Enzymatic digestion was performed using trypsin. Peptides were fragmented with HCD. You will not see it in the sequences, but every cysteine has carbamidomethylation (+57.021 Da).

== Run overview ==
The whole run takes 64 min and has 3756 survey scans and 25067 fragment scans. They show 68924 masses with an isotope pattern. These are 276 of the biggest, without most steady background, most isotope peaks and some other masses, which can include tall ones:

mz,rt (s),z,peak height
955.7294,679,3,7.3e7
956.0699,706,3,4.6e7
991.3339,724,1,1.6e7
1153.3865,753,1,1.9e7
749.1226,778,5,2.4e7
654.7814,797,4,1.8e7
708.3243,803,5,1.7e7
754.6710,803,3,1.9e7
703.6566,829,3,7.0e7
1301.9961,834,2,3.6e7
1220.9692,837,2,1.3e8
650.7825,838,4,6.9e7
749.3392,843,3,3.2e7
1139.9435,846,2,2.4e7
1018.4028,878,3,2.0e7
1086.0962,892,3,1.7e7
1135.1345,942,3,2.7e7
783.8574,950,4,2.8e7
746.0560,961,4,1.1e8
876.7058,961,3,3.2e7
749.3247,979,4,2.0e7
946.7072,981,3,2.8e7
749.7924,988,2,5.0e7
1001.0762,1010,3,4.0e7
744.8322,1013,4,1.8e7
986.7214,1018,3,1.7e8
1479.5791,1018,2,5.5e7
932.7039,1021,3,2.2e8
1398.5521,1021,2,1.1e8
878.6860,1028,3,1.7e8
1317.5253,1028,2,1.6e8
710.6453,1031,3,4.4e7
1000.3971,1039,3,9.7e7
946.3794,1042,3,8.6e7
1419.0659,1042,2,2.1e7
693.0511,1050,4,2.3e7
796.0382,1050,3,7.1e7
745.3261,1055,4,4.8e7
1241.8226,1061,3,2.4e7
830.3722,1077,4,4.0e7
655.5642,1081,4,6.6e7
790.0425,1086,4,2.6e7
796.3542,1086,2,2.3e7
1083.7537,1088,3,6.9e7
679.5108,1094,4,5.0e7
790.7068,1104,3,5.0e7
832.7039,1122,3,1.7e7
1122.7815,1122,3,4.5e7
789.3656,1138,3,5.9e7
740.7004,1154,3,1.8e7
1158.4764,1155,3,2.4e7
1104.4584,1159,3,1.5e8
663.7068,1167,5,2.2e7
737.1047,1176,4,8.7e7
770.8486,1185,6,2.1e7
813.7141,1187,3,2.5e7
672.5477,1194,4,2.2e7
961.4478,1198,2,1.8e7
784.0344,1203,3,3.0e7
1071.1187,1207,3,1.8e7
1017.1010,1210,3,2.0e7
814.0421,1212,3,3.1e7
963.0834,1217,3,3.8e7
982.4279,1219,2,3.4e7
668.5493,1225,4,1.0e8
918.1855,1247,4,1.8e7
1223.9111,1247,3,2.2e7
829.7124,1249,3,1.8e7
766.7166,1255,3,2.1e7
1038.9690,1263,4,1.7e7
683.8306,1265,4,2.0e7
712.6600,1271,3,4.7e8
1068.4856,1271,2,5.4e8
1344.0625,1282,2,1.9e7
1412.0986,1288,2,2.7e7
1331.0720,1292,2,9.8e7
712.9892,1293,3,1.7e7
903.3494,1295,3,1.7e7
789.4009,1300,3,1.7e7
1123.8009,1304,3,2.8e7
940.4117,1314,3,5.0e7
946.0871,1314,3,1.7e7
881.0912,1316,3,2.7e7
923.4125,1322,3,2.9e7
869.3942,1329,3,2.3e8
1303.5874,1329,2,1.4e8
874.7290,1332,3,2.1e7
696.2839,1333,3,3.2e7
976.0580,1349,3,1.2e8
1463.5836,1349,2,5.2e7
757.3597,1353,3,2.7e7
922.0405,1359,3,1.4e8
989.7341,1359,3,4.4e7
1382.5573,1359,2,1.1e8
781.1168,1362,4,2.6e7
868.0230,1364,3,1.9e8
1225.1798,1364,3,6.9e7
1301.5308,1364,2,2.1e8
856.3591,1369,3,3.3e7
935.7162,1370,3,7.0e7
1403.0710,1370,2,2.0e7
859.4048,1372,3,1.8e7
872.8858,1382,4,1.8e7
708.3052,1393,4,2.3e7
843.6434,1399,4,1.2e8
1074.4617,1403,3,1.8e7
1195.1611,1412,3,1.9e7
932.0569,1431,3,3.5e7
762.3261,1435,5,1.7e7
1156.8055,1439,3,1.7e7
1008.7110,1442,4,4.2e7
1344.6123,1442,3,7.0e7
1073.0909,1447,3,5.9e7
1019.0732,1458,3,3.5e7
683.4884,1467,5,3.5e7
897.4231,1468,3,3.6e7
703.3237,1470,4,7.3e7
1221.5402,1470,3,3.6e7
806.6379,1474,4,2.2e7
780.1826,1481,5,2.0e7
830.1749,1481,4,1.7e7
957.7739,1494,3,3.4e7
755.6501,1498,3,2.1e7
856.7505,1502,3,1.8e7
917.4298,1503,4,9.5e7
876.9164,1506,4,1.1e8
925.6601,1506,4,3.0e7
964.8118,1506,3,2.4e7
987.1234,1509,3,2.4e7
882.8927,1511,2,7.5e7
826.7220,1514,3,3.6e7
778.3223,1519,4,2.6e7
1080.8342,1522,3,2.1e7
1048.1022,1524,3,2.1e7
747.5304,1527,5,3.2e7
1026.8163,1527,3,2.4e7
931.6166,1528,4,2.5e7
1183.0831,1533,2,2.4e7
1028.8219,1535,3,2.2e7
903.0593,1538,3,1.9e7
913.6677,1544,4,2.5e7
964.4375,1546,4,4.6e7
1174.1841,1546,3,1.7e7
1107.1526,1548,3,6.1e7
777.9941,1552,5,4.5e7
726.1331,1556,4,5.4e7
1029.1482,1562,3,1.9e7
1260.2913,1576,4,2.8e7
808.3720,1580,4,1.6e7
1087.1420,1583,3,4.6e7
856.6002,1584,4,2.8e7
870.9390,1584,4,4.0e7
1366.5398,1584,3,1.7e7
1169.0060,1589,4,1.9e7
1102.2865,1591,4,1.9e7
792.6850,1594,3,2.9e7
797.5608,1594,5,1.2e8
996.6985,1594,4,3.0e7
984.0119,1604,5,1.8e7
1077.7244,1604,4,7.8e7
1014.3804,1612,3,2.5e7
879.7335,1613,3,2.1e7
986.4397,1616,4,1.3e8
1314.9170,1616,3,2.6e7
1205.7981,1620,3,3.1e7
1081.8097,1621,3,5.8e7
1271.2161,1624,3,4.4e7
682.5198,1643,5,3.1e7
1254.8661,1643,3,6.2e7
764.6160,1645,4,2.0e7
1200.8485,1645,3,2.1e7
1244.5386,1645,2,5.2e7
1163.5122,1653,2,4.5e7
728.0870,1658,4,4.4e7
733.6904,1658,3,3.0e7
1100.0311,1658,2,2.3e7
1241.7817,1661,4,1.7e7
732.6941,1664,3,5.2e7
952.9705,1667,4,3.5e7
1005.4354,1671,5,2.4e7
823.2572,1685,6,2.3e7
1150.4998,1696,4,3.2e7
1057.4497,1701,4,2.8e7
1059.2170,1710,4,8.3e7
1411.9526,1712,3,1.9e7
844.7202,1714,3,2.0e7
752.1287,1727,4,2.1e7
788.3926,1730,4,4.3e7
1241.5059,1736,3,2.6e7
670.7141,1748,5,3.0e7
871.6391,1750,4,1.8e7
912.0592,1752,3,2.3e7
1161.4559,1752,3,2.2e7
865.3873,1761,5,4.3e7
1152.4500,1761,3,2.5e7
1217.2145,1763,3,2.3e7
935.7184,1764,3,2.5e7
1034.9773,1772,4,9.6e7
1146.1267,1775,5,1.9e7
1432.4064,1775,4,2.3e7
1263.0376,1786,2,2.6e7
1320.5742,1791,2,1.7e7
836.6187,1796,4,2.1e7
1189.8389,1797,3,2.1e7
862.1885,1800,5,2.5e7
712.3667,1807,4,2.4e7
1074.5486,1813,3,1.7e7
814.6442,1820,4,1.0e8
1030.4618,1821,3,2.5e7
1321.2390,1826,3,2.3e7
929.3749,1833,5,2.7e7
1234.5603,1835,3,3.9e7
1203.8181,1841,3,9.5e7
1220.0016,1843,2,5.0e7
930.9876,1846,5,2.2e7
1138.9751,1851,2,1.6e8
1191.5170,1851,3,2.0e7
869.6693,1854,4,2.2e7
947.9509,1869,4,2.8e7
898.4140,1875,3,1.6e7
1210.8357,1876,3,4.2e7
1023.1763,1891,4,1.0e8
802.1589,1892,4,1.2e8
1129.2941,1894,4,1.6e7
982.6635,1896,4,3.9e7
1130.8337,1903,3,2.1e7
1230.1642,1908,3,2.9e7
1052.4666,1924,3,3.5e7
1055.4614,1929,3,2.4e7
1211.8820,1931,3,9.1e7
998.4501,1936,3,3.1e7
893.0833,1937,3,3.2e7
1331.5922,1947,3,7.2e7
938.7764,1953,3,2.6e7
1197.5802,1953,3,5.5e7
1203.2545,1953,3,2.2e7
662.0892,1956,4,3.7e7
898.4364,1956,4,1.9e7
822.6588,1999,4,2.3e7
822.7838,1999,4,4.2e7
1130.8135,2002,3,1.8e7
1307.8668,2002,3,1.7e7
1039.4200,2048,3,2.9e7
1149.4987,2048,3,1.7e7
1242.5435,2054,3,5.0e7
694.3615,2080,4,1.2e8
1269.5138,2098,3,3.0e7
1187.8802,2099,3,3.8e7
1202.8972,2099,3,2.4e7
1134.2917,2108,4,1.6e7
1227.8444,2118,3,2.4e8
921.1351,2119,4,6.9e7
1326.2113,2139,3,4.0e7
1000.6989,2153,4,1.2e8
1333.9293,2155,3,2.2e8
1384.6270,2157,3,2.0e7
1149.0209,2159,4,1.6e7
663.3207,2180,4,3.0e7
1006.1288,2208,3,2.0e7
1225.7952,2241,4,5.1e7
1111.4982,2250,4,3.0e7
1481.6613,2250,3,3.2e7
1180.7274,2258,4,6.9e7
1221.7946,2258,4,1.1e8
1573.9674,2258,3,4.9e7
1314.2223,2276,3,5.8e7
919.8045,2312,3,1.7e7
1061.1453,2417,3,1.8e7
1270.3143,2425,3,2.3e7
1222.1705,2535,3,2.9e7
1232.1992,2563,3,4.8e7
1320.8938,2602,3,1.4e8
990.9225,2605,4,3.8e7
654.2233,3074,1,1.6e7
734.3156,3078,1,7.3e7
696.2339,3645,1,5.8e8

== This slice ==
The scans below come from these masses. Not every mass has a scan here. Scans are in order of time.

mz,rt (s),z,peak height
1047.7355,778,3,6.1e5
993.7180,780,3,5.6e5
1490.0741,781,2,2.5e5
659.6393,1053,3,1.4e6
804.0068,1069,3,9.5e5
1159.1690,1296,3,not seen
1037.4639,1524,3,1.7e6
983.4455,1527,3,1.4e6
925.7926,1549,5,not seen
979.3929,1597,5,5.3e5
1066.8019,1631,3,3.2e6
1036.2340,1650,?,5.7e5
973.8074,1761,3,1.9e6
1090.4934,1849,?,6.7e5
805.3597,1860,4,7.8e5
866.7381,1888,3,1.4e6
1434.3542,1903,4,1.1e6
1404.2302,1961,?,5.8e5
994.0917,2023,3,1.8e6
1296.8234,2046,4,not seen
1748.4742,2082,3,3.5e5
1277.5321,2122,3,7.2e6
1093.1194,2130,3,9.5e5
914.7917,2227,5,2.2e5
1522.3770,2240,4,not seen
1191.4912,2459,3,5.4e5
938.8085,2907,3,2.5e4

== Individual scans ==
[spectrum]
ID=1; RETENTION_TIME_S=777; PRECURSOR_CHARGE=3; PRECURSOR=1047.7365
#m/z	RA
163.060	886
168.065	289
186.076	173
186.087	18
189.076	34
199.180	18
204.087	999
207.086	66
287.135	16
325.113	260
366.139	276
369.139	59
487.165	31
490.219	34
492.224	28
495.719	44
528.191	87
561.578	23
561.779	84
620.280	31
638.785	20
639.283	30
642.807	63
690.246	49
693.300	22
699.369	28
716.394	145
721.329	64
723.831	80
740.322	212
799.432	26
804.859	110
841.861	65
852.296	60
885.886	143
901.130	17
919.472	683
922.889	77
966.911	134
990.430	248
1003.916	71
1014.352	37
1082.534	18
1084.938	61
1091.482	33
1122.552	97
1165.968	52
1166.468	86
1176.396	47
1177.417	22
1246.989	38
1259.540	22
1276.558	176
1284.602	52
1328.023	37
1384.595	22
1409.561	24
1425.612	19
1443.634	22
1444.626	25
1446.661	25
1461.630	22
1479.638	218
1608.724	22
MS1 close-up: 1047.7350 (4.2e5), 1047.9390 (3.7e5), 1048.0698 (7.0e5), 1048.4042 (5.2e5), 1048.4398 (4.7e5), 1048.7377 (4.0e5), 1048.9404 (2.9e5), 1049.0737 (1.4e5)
Peptide call: N[Glycan:HexNAc2Hex9]ATPGDTGAGCQK 90%
Identified fragments: HexNAc oxonium at 204.087 | HexNAc-2H2O oxonium at 168.065 | HexHexNAc oxonium at 366.139 | y10 at 990.430 | Y1 at 1479.638 | Y1^2 at 740.322 | Y0 at 1276.558 | HexNAc-H2O oxonium at 186.076 | Hex2HexNAc oxonium at 528.191 | Y3^2 at 922.889 | Y4^2 at 1003.916 | Y2^2 at 841.861 | y7 at 721.329 | Y5^2 at 1084.938 | y10^2 at 495.719 | y11 at 1091.482 | y6 at 620.280 | Y0^2 M+1 at 639.283 | y4 at 492.224 | Y2^3 at 561.578 | Y0^2 at 638.785 | b2 at 186.087 | b3 at 287.135

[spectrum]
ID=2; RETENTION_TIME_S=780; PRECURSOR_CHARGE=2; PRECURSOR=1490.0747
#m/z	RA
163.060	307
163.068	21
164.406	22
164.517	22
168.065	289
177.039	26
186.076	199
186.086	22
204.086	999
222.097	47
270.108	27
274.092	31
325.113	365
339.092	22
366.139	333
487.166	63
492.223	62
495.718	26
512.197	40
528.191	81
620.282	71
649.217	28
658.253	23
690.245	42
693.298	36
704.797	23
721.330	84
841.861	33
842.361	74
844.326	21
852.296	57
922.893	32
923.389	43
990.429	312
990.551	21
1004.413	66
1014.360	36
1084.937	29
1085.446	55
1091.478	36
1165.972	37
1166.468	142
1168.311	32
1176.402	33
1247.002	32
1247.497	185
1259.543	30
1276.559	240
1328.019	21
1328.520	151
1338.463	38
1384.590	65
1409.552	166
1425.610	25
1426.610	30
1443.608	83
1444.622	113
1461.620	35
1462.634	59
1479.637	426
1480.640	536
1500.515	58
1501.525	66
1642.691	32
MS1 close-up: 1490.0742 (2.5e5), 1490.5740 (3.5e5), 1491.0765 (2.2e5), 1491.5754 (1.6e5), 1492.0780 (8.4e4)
Peptide call: NATPGDTGAGCQK, glycosylated (about 1703 Da of glycan, composition uncertain) 90%
Identified fragments: HexNAc oxonium at 204.086 | Y1 M+1 at 1480.640 | Y1 at 1479.637 | HexHexNAc oxonium at 366.139 | y10 at 990.429 | HexNAc-2H2O oxonium at 168.065 | Y0 at 1276.559 | HexNAc-H2O oxonium at 186.076 | y7 at 721.330 | Hex2HexNAc oxonium at 528.191 | b10 at 842.361 | y6 at 620.282 | y4 at 492.223 | Y5^2 M+1 at 1085.446 | Y3^2 M+1 at 923.389 | y11 at 1091.478 | Y2^2 at 841.861 | Y3^2 at 922.893 | Y5^2 at 1084.937 | b3-NH3 at 270.108 | y10^2 at 495.718 | b2 at 186.086

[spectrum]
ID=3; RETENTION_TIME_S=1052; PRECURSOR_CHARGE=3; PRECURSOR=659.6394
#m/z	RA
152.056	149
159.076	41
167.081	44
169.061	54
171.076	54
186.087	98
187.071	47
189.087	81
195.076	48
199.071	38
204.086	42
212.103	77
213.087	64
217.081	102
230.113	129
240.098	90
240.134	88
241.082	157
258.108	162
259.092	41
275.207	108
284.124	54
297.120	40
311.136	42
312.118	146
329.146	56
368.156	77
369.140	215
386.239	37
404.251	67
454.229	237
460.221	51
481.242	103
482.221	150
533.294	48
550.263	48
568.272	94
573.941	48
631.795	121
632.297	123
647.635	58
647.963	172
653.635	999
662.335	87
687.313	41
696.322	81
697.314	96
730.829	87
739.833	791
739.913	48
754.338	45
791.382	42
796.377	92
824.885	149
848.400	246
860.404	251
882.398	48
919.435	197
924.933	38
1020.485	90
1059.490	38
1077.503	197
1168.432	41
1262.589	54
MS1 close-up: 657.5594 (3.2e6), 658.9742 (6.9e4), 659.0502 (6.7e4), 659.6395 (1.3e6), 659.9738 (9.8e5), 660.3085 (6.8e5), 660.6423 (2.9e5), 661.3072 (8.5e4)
Peptide call: QEAGISEGQGTAGEEEEKK 99%
Identified fragments: prec-H2O^3 at 653.635 | y14^2 at 739.833 | y17^2 at 860.404 | y7 at 848.400 | b4-NH3 at 369.140 | y8 at 919.435 | y10 at 1077.503 | b2 at 258.108 | b2-NH3 at 241.082 | b5-NH3 at 482.221 | y16^2 at 824.885 | b3-NH3 at 312.118 | a2 at 230.113 | y12^2 M+1 at 632.297 | y12^2 at 631.795 | y2 at 275.207 | b5-H2O at 481.242 | int(SE) at 217.081 | int(GQ) at 186.087 | b7-H2O at 697.314 | b6-H2O at 568.272 | y15^2 at 796.377 | b2-H2O at 240.098 | y9 at 1020.485 | y5 at 662.335 | y14-H2O^2 at 730.829 | int(SE-CO) at 189.087 | y13^2 at 696.322 | b4-H2O at 368.156 | y3 at 404.251 | b3 at 329.146 | int(EG-H2O) at 169.061 | y12 at 1262.589 | y8^2 at 460.221 | y4 at 533.294 | y16^3 at 550.263 | y17^3 at 573.941 | b9-H2O at 882.398 | int(EG) at 187.071 | b8-H2O at 754.338 | b3-H2O at 311.136 | y6 at 791.382 | int(GT) at 159.076 | y13-H2O^2 at 687.313 | int(EE) at 259.092 | y10-H2O at 1059.490 | y18^2 at 924.933 | int(SE-H2O) at 199.071 | y3-H2O at 386.239

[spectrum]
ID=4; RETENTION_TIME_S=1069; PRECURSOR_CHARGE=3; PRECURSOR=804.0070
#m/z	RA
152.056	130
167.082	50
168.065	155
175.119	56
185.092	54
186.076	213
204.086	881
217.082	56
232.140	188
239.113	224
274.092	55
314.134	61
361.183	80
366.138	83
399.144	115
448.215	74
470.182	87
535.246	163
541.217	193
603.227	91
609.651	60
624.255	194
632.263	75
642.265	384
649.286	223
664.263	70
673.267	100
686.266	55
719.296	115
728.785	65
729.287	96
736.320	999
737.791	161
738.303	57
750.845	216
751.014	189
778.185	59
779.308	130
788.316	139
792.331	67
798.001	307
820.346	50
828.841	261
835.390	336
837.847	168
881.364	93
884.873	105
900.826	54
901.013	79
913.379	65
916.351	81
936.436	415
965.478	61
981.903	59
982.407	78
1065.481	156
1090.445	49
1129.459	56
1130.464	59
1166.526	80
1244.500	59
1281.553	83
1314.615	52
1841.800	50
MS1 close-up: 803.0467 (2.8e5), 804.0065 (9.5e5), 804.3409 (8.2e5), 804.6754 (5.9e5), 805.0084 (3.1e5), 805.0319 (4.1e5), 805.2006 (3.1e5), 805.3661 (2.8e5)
Peptide call: THCAATPSSSEDTETVSNSSEGR 99%
Identified fragments: y7 at 736.320 | y9 at 936.436 | b6 at 642.265 | y8 at 835.390 | prec-H2O^3 at 798.001 | b16-H2O^2 at 828.841 | b2 at 239.113 | y6 at 649.286 | b6-H2O at 624.255 | b5 at 541.217 | y2 at 232.140 | b16^2 at 837.847 | y5 at 535.246 | b14^2 at 737.791 | y10 at 1065.481 | b15^2 at 788.316 | b15-H2O^2 at 779.308 | b3 at 399.144 | y7-NH3 at 719.296 | y17^2 at 884.873 | b13^2 at 673.267 | b14-H2O^2 M+1 at 729.287 | b17^2 at 881.364 | int(PSSSED) at 603.227 | b4 at 470.182 | y12 at 1281.553 | y3 at 361.183 | y11 at 1166.526 | b10-H2O at 982.407 | y6-NH3 at 632.263 | y4 at 448.215 | b13-H2O^2 at 664.263 | b9 at 913.379 | b14-H2O^2 at 728.785 | b19^2 at 981.903 | b11 M+1 at 1130.464 | y1 at 175.119 | b11 at 1129.459 | int(SE) at 217.082 | int(PS) at 185.092 | int(PS-H2O) at 167.082

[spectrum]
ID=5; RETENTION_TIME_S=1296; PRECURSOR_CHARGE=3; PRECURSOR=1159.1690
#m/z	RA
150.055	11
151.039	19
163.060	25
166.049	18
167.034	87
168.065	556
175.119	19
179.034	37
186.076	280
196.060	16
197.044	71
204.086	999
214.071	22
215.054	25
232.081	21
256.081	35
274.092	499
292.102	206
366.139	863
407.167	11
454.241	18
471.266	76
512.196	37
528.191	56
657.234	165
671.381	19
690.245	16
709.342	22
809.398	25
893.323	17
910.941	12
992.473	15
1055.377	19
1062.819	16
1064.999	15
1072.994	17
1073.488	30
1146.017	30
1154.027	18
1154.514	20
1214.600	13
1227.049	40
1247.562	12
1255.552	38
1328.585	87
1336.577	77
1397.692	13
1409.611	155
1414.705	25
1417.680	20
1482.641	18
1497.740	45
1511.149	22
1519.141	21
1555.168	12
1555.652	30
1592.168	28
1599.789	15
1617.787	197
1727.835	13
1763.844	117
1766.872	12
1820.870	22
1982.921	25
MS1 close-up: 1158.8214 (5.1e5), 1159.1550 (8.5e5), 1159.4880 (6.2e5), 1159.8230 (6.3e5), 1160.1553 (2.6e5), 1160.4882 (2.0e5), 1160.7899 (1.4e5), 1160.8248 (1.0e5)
Peptide call: VTPACNTSLPAQR with an N-glycan of about 2061 Da, composition not settled 90%
Identified fragments: HexNAc oxonium at 204.086 | HexHexNAc oxonium at 366.139 | HexNAc-2H2O oxonium at 168.065 | HexNAc-H2O oxonium at 186.076 | Y1 at 1617.787 | Y1+Fuc at 1763.844 | y4 at 471.266 | Hex2HexNAc oxonium at 528.191 | HexHexNAcFuc oxonium at 512.196 | Y4^2 M+1 at 1073.488 | Y3 at 1982.921 | Y0 at 1414.705 | Y1^2 at 809.398 | Y2 at 1820.870 | y6 at 671.381 | y1 at 175.119 | y4-NH3 at 454.241 | Y5^2 at 1154.027 | Y4^2 at 1072.994 | y11 at 1214.600 | Y2^2 at 910.941

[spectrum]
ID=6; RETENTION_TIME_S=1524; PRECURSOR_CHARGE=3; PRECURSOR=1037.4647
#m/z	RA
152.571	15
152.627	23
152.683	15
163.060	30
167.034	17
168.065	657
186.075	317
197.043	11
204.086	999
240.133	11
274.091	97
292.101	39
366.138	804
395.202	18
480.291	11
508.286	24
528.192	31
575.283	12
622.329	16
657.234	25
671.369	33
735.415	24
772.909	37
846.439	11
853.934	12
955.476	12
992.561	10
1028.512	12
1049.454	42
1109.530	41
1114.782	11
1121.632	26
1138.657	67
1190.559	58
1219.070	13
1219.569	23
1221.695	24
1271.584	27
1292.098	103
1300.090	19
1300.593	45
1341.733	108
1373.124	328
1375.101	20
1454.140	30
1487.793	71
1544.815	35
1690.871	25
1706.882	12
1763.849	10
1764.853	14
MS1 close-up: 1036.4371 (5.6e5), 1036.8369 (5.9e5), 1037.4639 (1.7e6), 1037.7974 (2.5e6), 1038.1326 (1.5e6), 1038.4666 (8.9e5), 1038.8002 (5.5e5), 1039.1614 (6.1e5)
Peptide call: GVTHLNISGLK, glycosylated (about 1972 Da of glycan, composition uncertain) 90%
Identified fragments: HexNAc oxonium at 204.086 | HexHexNAc oxonium at 366.138 | HexNAc-2H2O oxonium at 168.065 | HexNAc-H2O oxonium at 186.075 | Y1 at 1341.733 | Y1+Fuc at 1487.793 | Y0 at 1138.657 | Y2^2 at 772.909 | Y2 at 1544.815 | Y1^2 at 671.369 | Hex2HexNAc oxonium at 528.192 | Y2+Fuc at 1690.871 | b5 at 508.286 | b7 at 735.415 | b4 at 395.202 | b6 at 622.329 | Y3^2 at 853.934 | b3-H2O at 240.133 | a5 at 480.291

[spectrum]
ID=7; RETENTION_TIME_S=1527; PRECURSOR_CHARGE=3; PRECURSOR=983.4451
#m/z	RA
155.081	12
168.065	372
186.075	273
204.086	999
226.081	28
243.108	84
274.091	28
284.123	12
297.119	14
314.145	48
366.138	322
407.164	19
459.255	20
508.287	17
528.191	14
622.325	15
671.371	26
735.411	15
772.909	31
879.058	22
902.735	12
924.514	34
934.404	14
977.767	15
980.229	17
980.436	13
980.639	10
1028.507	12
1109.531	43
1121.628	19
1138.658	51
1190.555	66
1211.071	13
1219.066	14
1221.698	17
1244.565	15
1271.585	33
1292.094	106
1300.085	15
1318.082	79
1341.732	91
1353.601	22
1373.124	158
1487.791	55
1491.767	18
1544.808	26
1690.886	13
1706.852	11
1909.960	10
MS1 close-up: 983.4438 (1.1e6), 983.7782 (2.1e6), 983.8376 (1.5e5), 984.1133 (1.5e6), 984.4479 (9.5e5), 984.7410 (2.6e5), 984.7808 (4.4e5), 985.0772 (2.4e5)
Peptide call: GVTHLN[Glycan:HexNAc5Hex4Fuc1]ISGLK 90%
Identified fragments: HexNAc oxonium at 204.086 | HexNAc-2H2O oxonium at 168.065 | HexHexNAc oxonium at 366.138 | HexNAc-H2O oxonium at 186.075 | Y1 at 1341.732 | Y1+Fuc at 1487.791 | Y0 at 1138.658 | Y2^2 at 772.909 | Y2 at 1544.808 | Y1^2 at 671.371 | b5 at 508.287 | b6 at 622.325 | b7 at 735.411 | Hex2HexNAc oxonium at 528.191 | Y2+Fuc at 1690.886 | Y3 at 1706.852

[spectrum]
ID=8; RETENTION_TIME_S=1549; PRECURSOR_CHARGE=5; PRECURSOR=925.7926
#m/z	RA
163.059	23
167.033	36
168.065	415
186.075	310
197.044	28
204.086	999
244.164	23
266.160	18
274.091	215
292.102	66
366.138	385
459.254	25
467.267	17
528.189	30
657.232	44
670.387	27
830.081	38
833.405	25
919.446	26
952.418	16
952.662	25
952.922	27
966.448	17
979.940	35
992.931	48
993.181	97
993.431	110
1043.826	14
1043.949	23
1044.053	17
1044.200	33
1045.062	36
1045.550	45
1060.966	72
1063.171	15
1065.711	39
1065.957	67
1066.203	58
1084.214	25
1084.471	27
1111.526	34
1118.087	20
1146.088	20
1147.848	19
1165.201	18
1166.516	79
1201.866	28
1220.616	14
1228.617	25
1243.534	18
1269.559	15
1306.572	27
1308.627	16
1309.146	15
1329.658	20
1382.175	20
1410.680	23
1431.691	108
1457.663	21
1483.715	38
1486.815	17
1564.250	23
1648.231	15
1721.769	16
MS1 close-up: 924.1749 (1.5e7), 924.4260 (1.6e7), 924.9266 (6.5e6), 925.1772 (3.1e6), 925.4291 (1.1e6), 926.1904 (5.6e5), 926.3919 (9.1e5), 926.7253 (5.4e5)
Peptide call: unidentified

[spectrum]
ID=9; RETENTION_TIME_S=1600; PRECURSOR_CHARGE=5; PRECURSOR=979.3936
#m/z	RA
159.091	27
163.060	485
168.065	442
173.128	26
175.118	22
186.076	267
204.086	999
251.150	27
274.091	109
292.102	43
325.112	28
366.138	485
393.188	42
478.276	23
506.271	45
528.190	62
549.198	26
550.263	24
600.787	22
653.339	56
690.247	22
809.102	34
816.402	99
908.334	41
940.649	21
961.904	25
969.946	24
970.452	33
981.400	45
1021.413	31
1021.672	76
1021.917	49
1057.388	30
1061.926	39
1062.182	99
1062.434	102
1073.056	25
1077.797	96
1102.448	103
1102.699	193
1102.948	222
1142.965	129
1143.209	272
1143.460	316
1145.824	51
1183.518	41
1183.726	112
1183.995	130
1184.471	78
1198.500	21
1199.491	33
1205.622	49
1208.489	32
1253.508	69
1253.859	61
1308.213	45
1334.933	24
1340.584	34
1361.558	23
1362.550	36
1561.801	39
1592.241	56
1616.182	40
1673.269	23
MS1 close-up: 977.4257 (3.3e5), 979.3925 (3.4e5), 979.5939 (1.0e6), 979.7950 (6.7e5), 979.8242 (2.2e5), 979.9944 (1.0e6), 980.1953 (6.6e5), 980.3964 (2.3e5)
Peptide call: not identified

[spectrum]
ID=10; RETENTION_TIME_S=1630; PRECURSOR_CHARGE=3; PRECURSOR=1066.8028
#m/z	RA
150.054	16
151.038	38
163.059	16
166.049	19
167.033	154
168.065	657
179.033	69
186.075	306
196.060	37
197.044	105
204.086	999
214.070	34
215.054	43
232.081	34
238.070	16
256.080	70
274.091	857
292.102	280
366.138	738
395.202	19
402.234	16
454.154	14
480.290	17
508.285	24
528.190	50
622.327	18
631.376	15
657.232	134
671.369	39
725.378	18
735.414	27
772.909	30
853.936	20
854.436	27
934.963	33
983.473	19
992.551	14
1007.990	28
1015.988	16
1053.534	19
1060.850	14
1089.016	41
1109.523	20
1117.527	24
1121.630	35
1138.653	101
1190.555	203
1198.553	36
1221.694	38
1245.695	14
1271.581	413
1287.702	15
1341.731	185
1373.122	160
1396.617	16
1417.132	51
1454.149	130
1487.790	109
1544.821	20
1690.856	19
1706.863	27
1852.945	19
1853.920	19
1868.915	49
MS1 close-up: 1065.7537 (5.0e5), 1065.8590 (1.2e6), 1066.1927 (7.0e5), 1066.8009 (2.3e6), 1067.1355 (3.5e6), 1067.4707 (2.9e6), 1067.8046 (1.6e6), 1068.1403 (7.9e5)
Peptide call: GVTHLN[Glycan:HexNAc4Hex5Fuc1NeuAc1]ISGLK 90%
Identified fragments: HexNAc oxonium at 204.086 | NeuAc-H2O oxonium at 274.091 | HexHexNAc oxonium at 366.138 | HexNAc-2H2O oxonium at 168.065 | HexNAc-H2O oxonium at 186.075 | NeuAc oxonium at 292.102 | Y1 at 1341.731 | HexHexNAcNeuAc oxonium at 657.232 | Y1+Fuc at 1487.790 | Y0 at 1138.653 | Hex2HexNAc oxonium at 528.190 | Y4 at 1868.915 | Y1^2 at 671.369 | Y4^2 at 934.963 | Y2^2 at 772.909 | Y3^2 M+1 at 854.436 | Y3 at 1706.863 | b7 at 735.414 | b5 at 508.285 | Y3^2 at 853.936 | Y2 at 1544.821 | b4 at 395.202 | Y2+Fuc at 1690.856 | b6 at 622.327 | a5 at 480.290 | Y5^2 at 1015.988 | y6 at 631.376 | b10 at 992.551

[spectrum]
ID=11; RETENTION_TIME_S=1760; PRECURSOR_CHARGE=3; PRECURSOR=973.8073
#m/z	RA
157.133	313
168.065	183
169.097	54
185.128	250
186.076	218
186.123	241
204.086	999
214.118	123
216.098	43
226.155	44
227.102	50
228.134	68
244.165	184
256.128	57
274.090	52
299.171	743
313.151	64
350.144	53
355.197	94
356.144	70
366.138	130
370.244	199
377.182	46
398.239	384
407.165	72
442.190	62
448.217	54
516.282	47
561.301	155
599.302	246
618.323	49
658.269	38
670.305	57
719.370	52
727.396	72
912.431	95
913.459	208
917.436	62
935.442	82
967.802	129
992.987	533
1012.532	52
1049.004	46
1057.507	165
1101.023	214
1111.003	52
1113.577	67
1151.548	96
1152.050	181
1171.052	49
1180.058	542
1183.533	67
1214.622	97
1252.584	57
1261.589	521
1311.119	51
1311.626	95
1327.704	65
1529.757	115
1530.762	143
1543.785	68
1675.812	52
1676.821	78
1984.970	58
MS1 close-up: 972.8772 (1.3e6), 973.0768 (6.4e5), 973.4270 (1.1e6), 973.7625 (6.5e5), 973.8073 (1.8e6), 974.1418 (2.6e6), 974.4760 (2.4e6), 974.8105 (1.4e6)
Peptide call: AINVYGTSEPSQESELTTVGEKPEEPK 99%
Identified fragments: b3 at 299.171 | y22^2 at 1180.058 | y18^2 at 992.987 | y23^2 at 1261.589 | b4 at 398.239 | a2 at 157.133 | b2 at 185.128 | y5 at 599.302 | int(NV-CO) at 186.123 | y20^2 at 1101.023 | y8 at 913.459 | a4 at 370.244 | y2 at 244.165 | b22-H2O^2 at 1152.050 | y19^2 at 1057.507 | b5 at 561.301 | prec-H2O^3 at 967.802 | int(NV) at 214.118 | y11 at 1214.622 | y21^2 at 1151.548 | y25^3 at 912.431 | y24^2 M+1 at 1311.626 | y3-H2O at 355.197 | b9 at 935.442 | y6 at 727.396 | int(PEE) at 356.144 | int(IN) at 228.134 | y14 at 1543.785 | y10 at 1113.577 | y12 at 1327.704 | int(PSQ) at 313.151 | b9-H2O at 917.436 | int(EPSQ) at 442.190 | y18 at 1984.970 | y23-H2O^2 at 1252.584 | y9 at 1012.532 | b7 at 719.370 | y24^2 at 1311.119 | int(EP) at 227.102 | b6 at 618.323 | y22-H2O^2 at 1171.052 | int(NVY) at 377.182 | y19-NH3^2 at 1049.004 | y2-H2O at 226.155 | int(SQ) at 216.098 | int(PSQESE) at 658.269

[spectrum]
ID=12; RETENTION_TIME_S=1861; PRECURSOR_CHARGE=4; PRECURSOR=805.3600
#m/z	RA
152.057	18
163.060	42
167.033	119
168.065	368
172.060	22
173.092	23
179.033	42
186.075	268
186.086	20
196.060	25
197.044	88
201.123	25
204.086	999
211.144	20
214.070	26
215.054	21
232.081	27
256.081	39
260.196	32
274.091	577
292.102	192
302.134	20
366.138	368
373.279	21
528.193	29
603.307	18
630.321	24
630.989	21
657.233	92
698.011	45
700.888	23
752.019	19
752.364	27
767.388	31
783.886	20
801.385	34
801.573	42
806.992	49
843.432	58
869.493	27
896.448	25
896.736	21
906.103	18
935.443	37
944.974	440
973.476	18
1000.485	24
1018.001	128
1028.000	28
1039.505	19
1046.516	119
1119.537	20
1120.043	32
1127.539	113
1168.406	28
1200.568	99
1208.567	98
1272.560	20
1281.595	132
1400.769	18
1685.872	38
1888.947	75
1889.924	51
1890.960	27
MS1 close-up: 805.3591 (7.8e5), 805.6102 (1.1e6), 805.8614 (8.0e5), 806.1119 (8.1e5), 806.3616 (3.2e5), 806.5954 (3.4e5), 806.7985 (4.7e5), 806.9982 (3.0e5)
Peptide call: YN[Glycan:HexNAc3Hex3Fuc1NeuAc1]TSTLHHDIMLLK 90%
Identified fragments: HexNAc oxonium at 204.086 | NeuAc-H2O oxonium at 274.091 | Y1^2 at 944.974 | HexHexNAc oxonium at 366.138 | HexNAc-2H2O oxonium at 168.065 | HexNAc-H2O oxonium at 186.075 | NeuAc oxonium at 292.102 | Y1+Fuc^2 at 1018.001 | Y2^2 at 1046.516 | Y3^2 at 1127.539 | Y4^2 at 1208.567 | HexHexNAcNeuAc oxonium at 657.233 | Y1 at 1888.947 | Y0^2 at 843.432 | Y2^3 at 698.011 | Y0 at 1685.872 | Y2+Fuc^2 M+1 at 1120.043 | y2 at 260.196 | Hex2HexNAc oxonium at 528.193 | y7 at 869.493 | Y1^3 at 630.321 | y3 at 373.279 | Y2+Fuc^2 at 1119.537 | Y3^3 at 752.019

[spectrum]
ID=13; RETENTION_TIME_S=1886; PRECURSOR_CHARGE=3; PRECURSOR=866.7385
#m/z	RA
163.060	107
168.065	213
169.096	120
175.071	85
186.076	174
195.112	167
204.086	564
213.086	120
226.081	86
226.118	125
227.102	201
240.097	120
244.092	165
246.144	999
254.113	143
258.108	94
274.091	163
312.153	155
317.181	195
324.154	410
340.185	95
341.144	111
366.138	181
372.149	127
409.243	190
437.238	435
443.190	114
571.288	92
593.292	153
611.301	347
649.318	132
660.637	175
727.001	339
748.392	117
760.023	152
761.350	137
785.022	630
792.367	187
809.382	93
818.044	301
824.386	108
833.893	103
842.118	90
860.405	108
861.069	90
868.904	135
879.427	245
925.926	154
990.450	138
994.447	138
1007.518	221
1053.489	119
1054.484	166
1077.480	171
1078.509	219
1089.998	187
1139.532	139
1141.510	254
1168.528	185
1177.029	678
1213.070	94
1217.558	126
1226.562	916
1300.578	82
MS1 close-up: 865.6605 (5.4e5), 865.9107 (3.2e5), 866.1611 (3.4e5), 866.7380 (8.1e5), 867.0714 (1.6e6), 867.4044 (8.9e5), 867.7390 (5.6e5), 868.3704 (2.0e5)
Peptide call: SSPPELPDVMKPQDSGSSANEQAVQ 90%
Identified fragments: y2 at 246.144 | b24^2 at 1226.562 | b23^2 at 1177.029 | int(PPEL) at 437.238 | int(PPE) at 324.154 | b6 at 611.301 | b22^2 at 1141.510 | y3 at 317.181 | y11 at 1077.480 | int(PDV) at 312.153 | b6-H2O at 593.292 | b3-H2O at 254.113 | y10 at 990.450 | y19^2 at 994.447 | int(PPELPD) at 649.318 | int(NEQ) at 372.149 | b24-H2O^2 at 1217.558 | b10 at 1053.489 | int(ANEQ) at 443.190 | int(PQD) at 341.144 | b16-H2O^2 at 824.386 | int(PEL) at 340.185 | int(PDVMK) at 571.288 | b2 at 175.071

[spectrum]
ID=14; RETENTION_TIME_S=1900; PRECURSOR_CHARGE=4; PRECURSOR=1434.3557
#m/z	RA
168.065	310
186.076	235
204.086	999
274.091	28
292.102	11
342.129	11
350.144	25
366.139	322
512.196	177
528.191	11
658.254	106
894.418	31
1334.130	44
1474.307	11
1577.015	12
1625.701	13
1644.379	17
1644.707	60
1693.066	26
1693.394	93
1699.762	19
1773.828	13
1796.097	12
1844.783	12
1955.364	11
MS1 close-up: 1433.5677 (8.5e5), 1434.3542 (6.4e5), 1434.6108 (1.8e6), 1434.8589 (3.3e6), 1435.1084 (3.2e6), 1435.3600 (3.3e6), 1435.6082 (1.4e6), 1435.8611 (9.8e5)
Peptide call: no confident match

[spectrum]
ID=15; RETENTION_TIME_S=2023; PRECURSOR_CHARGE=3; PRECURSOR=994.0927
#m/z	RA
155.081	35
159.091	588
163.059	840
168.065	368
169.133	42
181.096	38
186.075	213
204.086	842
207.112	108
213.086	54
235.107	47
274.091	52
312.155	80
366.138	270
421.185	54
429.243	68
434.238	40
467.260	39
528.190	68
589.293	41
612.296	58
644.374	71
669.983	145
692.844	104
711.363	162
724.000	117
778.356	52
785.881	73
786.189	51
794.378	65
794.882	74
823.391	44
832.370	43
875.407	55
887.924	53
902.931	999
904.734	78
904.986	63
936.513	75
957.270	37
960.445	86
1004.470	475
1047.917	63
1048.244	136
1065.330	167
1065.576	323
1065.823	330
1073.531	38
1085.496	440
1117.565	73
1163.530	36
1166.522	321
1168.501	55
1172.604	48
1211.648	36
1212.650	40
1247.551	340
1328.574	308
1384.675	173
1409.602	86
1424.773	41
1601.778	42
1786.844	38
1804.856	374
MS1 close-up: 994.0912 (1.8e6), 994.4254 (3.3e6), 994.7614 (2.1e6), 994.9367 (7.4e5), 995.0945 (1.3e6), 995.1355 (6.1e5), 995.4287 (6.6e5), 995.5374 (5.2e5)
Peptide call: no confident match

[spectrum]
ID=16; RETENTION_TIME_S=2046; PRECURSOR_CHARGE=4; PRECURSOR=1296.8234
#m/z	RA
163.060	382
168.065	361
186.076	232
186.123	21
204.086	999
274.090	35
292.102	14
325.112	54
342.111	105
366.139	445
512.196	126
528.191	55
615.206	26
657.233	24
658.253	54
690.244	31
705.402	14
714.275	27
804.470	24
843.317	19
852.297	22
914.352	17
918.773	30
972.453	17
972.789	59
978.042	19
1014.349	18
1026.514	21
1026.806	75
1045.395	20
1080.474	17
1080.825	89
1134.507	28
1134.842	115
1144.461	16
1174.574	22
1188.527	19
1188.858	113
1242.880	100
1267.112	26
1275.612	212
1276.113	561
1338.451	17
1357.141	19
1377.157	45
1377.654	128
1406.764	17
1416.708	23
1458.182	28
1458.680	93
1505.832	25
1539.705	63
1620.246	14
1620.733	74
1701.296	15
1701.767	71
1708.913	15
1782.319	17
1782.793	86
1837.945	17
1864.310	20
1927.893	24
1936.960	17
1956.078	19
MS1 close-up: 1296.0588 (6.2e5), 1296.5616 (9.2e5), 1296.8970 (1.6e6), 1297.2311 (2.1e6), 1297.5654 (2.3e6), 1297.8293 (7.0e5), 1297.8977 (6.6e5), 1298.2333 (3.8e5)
Peptide call: no peptide assigned

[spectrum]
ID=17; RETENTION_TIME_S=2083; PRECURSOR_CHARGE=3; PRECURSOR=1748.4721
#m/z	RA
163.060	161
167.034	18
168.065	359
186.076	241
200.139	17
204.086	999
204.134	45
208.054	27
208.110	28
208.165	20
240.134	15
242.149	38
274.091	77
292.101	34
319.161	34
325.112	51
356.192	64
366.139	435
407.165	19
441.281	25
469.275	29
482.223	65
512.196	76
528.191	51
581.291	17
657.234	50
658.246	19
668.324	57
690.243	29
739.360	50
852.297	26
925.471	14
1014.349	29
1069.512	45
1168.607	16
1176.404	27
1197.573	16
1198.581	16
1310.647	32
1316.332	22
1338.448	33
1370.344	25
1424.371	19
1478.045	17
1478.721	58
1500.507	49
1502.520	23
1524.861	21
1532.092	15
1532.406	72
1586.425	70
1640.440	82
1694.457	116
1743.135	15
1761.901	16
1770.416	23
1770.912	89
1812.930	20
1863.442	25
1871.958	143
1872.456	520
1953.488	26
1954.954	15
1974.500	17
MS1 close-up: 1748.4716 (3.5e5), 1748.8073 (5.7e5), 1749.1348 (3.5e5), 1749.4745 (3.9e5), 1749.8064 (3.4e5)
Peptide call: IQNILSEKPTVTTVYANNGSVLQGSSVASVYDGK, glycosylated (about 1703 Da of glycan, composition uncertain), taking the precursor as the M+1 isotope peak 90%
Identified fragments: HexNAc oxonium at 204.086 | Y1^2 M+1 at 1872.456 | HexHexNAc oxonium at 366.139 | HexNAc-2H2O oxonium at 168.065 | HexNAc-H2O oxonium at 186.076 | Y1^2 at 1871.958 | Y0^2 M+1 at 1770.912 | y4 at 482.223 | b3 at 356.192 | y6 at 668.324 | Hex2HexNAc oxonium at 528.191 | y7 at 739.360 | y2 at 204.134 | y11 at 1069.512 | b2 at 242.149 | y3 at 319.161 | y13 at 1310.647 | b4 at 469.275 | a4 at 441.281 | Y0^2 at 1770.416 | b14 at 1524.861 | Y5^3 at 1478.045 | y5 at 581.291 | y12 M+1 at 1198.581 | y12 at 1197.573

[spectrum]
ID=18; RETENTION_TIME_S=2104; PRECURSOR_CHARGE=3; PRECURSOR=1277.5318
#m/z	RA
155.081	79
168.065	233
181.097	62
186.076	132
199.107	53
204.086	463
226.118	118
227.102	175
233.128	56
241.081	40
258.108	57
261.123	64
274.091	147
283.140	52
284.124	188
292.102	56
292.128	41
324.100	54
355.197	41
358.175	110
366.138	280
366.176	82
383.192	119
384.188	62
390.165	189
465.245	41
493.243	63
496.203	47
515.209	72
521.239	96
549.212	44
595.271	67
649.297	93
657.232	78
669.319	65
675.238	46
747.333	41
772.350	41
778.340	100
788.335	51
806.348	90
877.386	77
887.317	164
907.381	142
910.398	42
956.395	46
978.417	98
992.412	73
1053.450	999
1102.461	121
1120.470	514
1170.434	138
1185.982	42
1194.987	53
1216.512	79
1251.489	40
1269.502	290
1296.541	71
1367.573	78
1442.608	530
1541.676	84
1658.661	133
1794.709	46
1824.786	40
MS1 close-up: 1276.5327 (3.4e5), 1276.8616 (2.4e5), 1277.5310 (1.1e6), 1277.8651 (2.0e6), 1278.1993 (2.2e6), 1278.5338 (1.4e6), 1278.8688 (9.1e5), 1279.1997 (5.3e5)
Peptide call: YCPQGTVADGAPSGTGDCPDPGEVPEYPPYYQEEAG 90%
Identified fragments: y9 at 1053.450 | y12 at 1442.608 | b11 at 1120.470 | int(PEY) at 390.165 | int(PGE) at 284.124 | b11-H2O at 1102.461 | int(PGEV) at 383.192 | int(GAP) at 226.118 | int(YPP) at 358.175 | int(PPYYQE) at 778.340 | int(YPPY) at 521.239 | int(PPYYQ) at 649.297 | b7 at 806.348 | y13 at 1541.676 | y10 at 1216.512 | b8 at 877.386 | b9 at 992.412 | y5-H2O at 515.209 | int(PDPGEV) at 595.271 | int(PQGT) at 384.188 | y3-H2O at 258.108 | b2 at 324.100 | int(PQG) at 283.140 | b7-H2O at 788.335 | int(PDPGE) at 496.203 | b18 at 1794.709 | y8 at 956.395 | b4 at 549.212 | int(PEYPPY) at 747.333 | y16 at 1824.786

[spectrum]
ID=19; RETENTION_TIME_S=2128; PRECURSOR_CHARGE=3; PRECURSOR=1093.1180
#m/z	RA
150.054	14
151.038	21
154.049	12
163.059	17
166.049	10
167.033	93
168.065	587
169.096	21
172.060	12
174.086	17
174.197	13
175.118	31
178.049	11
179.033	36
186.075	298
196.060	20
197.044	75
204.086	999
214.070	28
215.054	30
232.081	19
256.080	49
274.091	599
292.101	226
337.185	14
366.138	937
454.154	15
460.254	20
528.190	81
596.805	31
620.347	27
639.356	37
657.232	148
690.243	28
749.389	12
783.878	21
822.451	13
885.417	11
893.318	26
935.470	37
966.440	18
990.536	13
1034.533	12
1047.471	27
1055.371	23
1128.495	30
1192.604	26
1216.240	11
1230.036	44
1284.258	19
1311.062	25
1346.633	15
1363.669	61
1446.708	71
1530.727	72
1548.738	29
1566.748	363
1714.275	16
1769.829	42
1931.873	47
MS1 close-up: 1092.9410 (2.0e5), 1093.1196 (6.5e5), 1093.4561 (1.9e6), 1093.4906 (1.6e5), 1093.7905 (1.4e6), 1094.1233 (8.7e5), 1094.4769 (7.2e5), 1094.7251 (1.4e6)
Peptide call: N[Glycan:HexNAc4Hex5NeuAc1]NTVWEFANIR 90%
Identified fragments: HexNAc oxonium at 204.086 | HexHexNAc oxonium at 366.138 | NeuAc-H2O oxonium at 274.091 | HexNAc-2H2O oxonium at 168.065 | Y1 at 1566.748 | HexNAc-H2O oxonium at 186.075 | NeuAc oxonium at 292.101 | HexHexNAcNeuAc oxonium at 657.232 | Hex2HexNAc oxonium at 528.190 | Y0 at 1363.669 | Y3 at 1931.873 | Y2 at 1769.829 | y7 at 935.470 | y1 at 175.118 | Y5^2 at 1128.495 | Y4^2 at 1047.471 | y5 at 620.347 | Y1^2 at 783.878 | Y3^2 at 966.440 | y8 at 1034.533 | y6 at 749.389 | Y2^2 at 885.417

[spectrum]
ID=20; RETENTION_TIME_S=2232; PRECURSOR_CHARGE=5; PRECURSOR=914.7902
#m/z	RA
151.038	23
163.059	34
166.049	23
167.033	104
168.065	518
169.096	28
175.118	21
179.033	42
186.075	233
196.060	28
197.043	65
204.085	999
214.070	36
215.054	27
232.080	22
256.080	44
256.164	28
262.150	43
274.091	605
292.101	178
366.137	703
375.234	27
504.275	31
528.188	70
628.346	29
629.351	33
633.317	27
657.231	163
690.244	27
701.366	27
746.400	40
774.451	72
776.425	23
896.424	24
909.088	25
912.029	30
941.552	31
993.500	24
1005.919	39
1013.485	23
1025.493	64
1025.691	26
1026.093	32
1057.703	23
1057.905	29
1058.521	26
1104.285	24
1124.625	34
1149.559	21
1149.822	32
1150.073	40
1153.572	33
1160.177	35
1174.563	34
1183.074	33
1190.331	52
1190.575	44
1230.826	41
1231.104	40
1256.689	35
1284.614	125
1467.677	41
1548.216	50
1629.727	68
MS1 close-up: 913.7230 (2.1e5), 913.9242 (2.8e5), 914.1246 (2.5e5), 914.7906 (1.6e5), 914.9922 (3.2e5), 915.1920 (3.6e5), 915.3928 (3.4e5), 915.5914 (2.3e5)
Peptide call: AALAAFNAQNN[Glycan:HexNAc4Hex5NeuAc2]GSNFQLEEISR 90%
Identified fragments: HexNAc oxonium at 204.085 | HexHexNAc oxonium at 366.137 | NeuAc-H2O oxonium at 274.091 | HexNAc-2H2O oxonium at 168.065 | HexNAc-H2O oxonium at 186.075 | NeuAc oxonium at 292.101 | HexHexNAcNeuAc oxonium at 657.231 | Y1^2 at 1284.614 | Hex2HexNAc oxonium at 528.188 | Y4^2 at 1548.216 | y2 at 262.150 | y6 at 746.400 | Y0^2 at 1183.074 | y4 at 504.275 | b3 at 256.164 | y3 at 375.234 | y5 at 633.317 | y1 at 175.118

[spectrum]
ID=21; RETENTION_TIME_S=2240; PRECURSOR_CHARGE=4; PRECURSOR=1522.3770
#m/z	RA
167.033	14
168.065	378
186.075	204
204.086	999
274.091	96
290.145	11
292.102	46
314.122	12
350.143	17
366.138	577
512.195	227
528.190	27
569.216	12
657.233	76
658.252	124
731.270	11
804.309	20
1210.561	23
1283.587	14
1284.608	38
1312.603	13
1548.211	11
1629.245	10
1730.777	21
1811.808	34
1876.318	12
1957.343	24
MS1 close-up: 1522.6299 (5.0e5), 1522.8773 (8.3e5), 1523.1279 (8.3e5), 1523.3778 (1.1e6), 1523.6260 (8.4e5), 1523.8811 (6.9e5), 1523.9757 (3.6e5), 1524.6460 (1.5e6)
Peptide call: no peptide assigned

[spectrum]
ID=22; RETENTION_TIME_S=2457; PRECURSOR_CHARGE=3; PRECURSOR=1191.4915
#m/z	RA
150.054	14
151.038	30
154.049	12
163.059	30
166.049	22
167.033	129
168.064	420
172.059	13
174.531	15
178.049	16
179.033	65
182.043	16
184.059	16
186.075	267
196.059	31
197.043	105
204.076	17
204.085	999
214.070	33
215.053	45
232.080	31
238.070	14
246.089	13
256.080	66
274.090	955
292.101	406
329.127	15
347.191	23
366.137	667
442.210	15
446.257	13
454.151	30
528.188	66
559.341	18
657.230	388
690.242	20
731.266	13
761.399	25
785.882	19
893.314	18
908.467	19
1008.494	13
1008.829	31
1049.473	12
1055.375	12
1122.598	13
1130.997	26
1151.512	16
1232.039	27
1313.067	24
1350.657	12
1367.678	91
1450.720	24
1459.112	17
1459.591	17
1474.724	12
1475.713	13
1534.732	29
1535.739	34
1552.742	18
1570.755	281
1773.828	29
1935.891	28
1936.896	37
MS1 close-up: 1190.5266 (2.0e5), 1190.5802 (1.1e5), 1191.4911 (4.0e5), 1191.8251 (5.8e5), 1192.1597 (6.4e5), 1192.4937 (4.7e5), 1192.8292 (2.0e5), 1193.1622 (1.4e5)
Peptide call: N[Glycan:HexNAc4Hex5NeuAc2]MTLFSDLVAEK 90%
Identified fragments: HexNAc oxonium at 204.085 | NeuAc-H2O oxonium at 274.090 | HexHexNAc oxonium at 366.137 | HexNAc-2H2O oxonium at 168.064 | NeuAc oxonium at 292.101 | HexHexNAcNeuAc oxonium at 657.230 | Y1 at 1570.755 | HexNAc-H2O oxonium at 186.075 | Y0 at 1367.678 | Hex2HexNAc oxonium at 528.188 | Y3 M+1 at 1936.896 | Y2 at 1773.828 | Y3 at 1935.891 | y7 at 761.399 | y3 at 347.191 | y8 at 908.467 | Y1^2 at 785.882 | y5 at 559.341 | b4-H2O at 442.210 | b3-H2O at 329.127 | y10 at 1122.598 | y4 at 446.257 | b2 at 246.089 | Y4^2 at 1049.473

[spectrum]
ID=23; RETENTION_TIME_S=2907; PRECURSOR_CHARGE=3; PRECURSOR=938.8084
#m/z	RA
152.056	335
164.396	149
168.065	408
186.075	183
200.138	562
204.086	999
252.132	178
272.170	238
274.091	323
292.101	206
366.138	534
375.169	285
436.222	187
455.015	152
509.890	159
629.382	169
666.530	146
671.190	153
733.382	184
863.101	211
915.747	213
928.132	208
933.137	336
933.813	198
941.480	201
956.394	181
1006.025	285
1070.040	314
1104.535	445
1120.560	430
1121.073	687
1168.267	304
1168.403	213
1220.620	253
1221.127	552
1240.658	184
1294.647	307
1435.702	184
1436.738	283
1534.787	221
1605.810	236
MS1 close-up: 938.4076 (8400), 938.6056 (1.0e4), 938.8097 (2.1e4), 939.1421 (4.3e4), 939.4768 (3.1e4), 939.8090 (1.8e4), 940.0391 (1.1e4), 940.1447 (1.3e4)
Peptide call: NLM[Oxidation]SLTEYQIAVFAIYAHTASEGLR 90%
Identified fragments: a2 at 200.138 | y22^2 M+1 at 1221.127 | y10 at 1104.535 | y20^2 at 1120.560 | prec-NH3^3 at 933.137 | y19^2 at 1070.040 | b3 at 375.169 | y22^2 at 1220.620 | y15 at 1605.810 | y14 at 1534.787 | y9 at 941.480 | y13 at 1435.702 | y7 at 733.382

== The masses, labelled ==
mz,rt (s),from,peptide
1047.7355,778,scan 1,N[Glycan:HexNAc2Hex9]ATPGDTGAGCQK
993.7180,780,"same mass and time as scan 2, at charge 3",NATPGDTGAGCQK carrying about 1703 Da of N-glycan of unsettled composition
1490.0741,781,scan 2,NATPGDTGAGCQK plus an N-glycan near 1703 Da; its composition is open
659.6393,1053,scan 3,QEAGISEGQGTAGEEEEKK
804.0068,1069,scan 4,THCAATPSSSEDTETVSNSSEGR
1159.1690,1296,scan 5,VTPACNTSLPAQR carrying about 2061 Da of N-glycan of unsettled composition
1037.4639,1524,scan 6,"GVTHLNISGLK, glycosylated (about 1972 Da of glycan, composition uncertain)"
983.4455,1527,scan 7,GVTHLN[Glycan:HexNAc5Hex4Fuc1]ISGLK
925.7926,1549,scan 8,unlabelled
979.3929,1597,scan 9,unlabelled
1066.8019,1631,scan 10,GVTHLN[Glycan:HexNAc4Hex5Fuc1NeuAc1]ISGLK
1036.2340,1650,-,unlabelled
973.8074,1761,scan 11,AINVYGTSEPSQESELTTVGEKPEEPK
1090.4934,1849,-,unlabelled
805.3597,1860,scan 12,YN[Glycan:HexNAc3Hex3Fuc1NeuAc1]TSTLHHDIMLLK
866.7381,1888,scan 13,SSPPELPDVMKPQDSGSSANEQAVQ
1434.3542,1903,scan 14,unlabelled
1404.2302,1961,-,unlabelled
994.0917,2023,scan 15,unlabelled
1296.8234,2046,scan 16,unlabelled
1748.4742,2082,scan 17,"IQNILSEKPTVTTVYANNGSVLQGSSVASVYDGK with an N-glycan of about 1703 Da, composition not settled, taking the precursor as the M+1 isotope peak"
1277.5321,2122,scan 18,YCPQGTVADGAPSGTGDCPDPGEVPEYPPYYQEEAG
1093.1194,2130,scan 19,N[Glycan:HexNAc4Hex5NeuAc1]NTVWEFANIR
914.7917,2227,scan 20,AALAAFNAQNN[Glycan:HexNAc4Hex5NeuAc2]GSNFQLEEISR
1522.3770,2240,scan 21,unlabelled
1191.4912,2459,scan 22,N[Glycan:HexNAc4Hex5NeuAc2]MTLFSDLVAEK
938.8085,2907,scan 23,NLM[Oxidation]SLTEYQIAVFAIYAHTASEGLR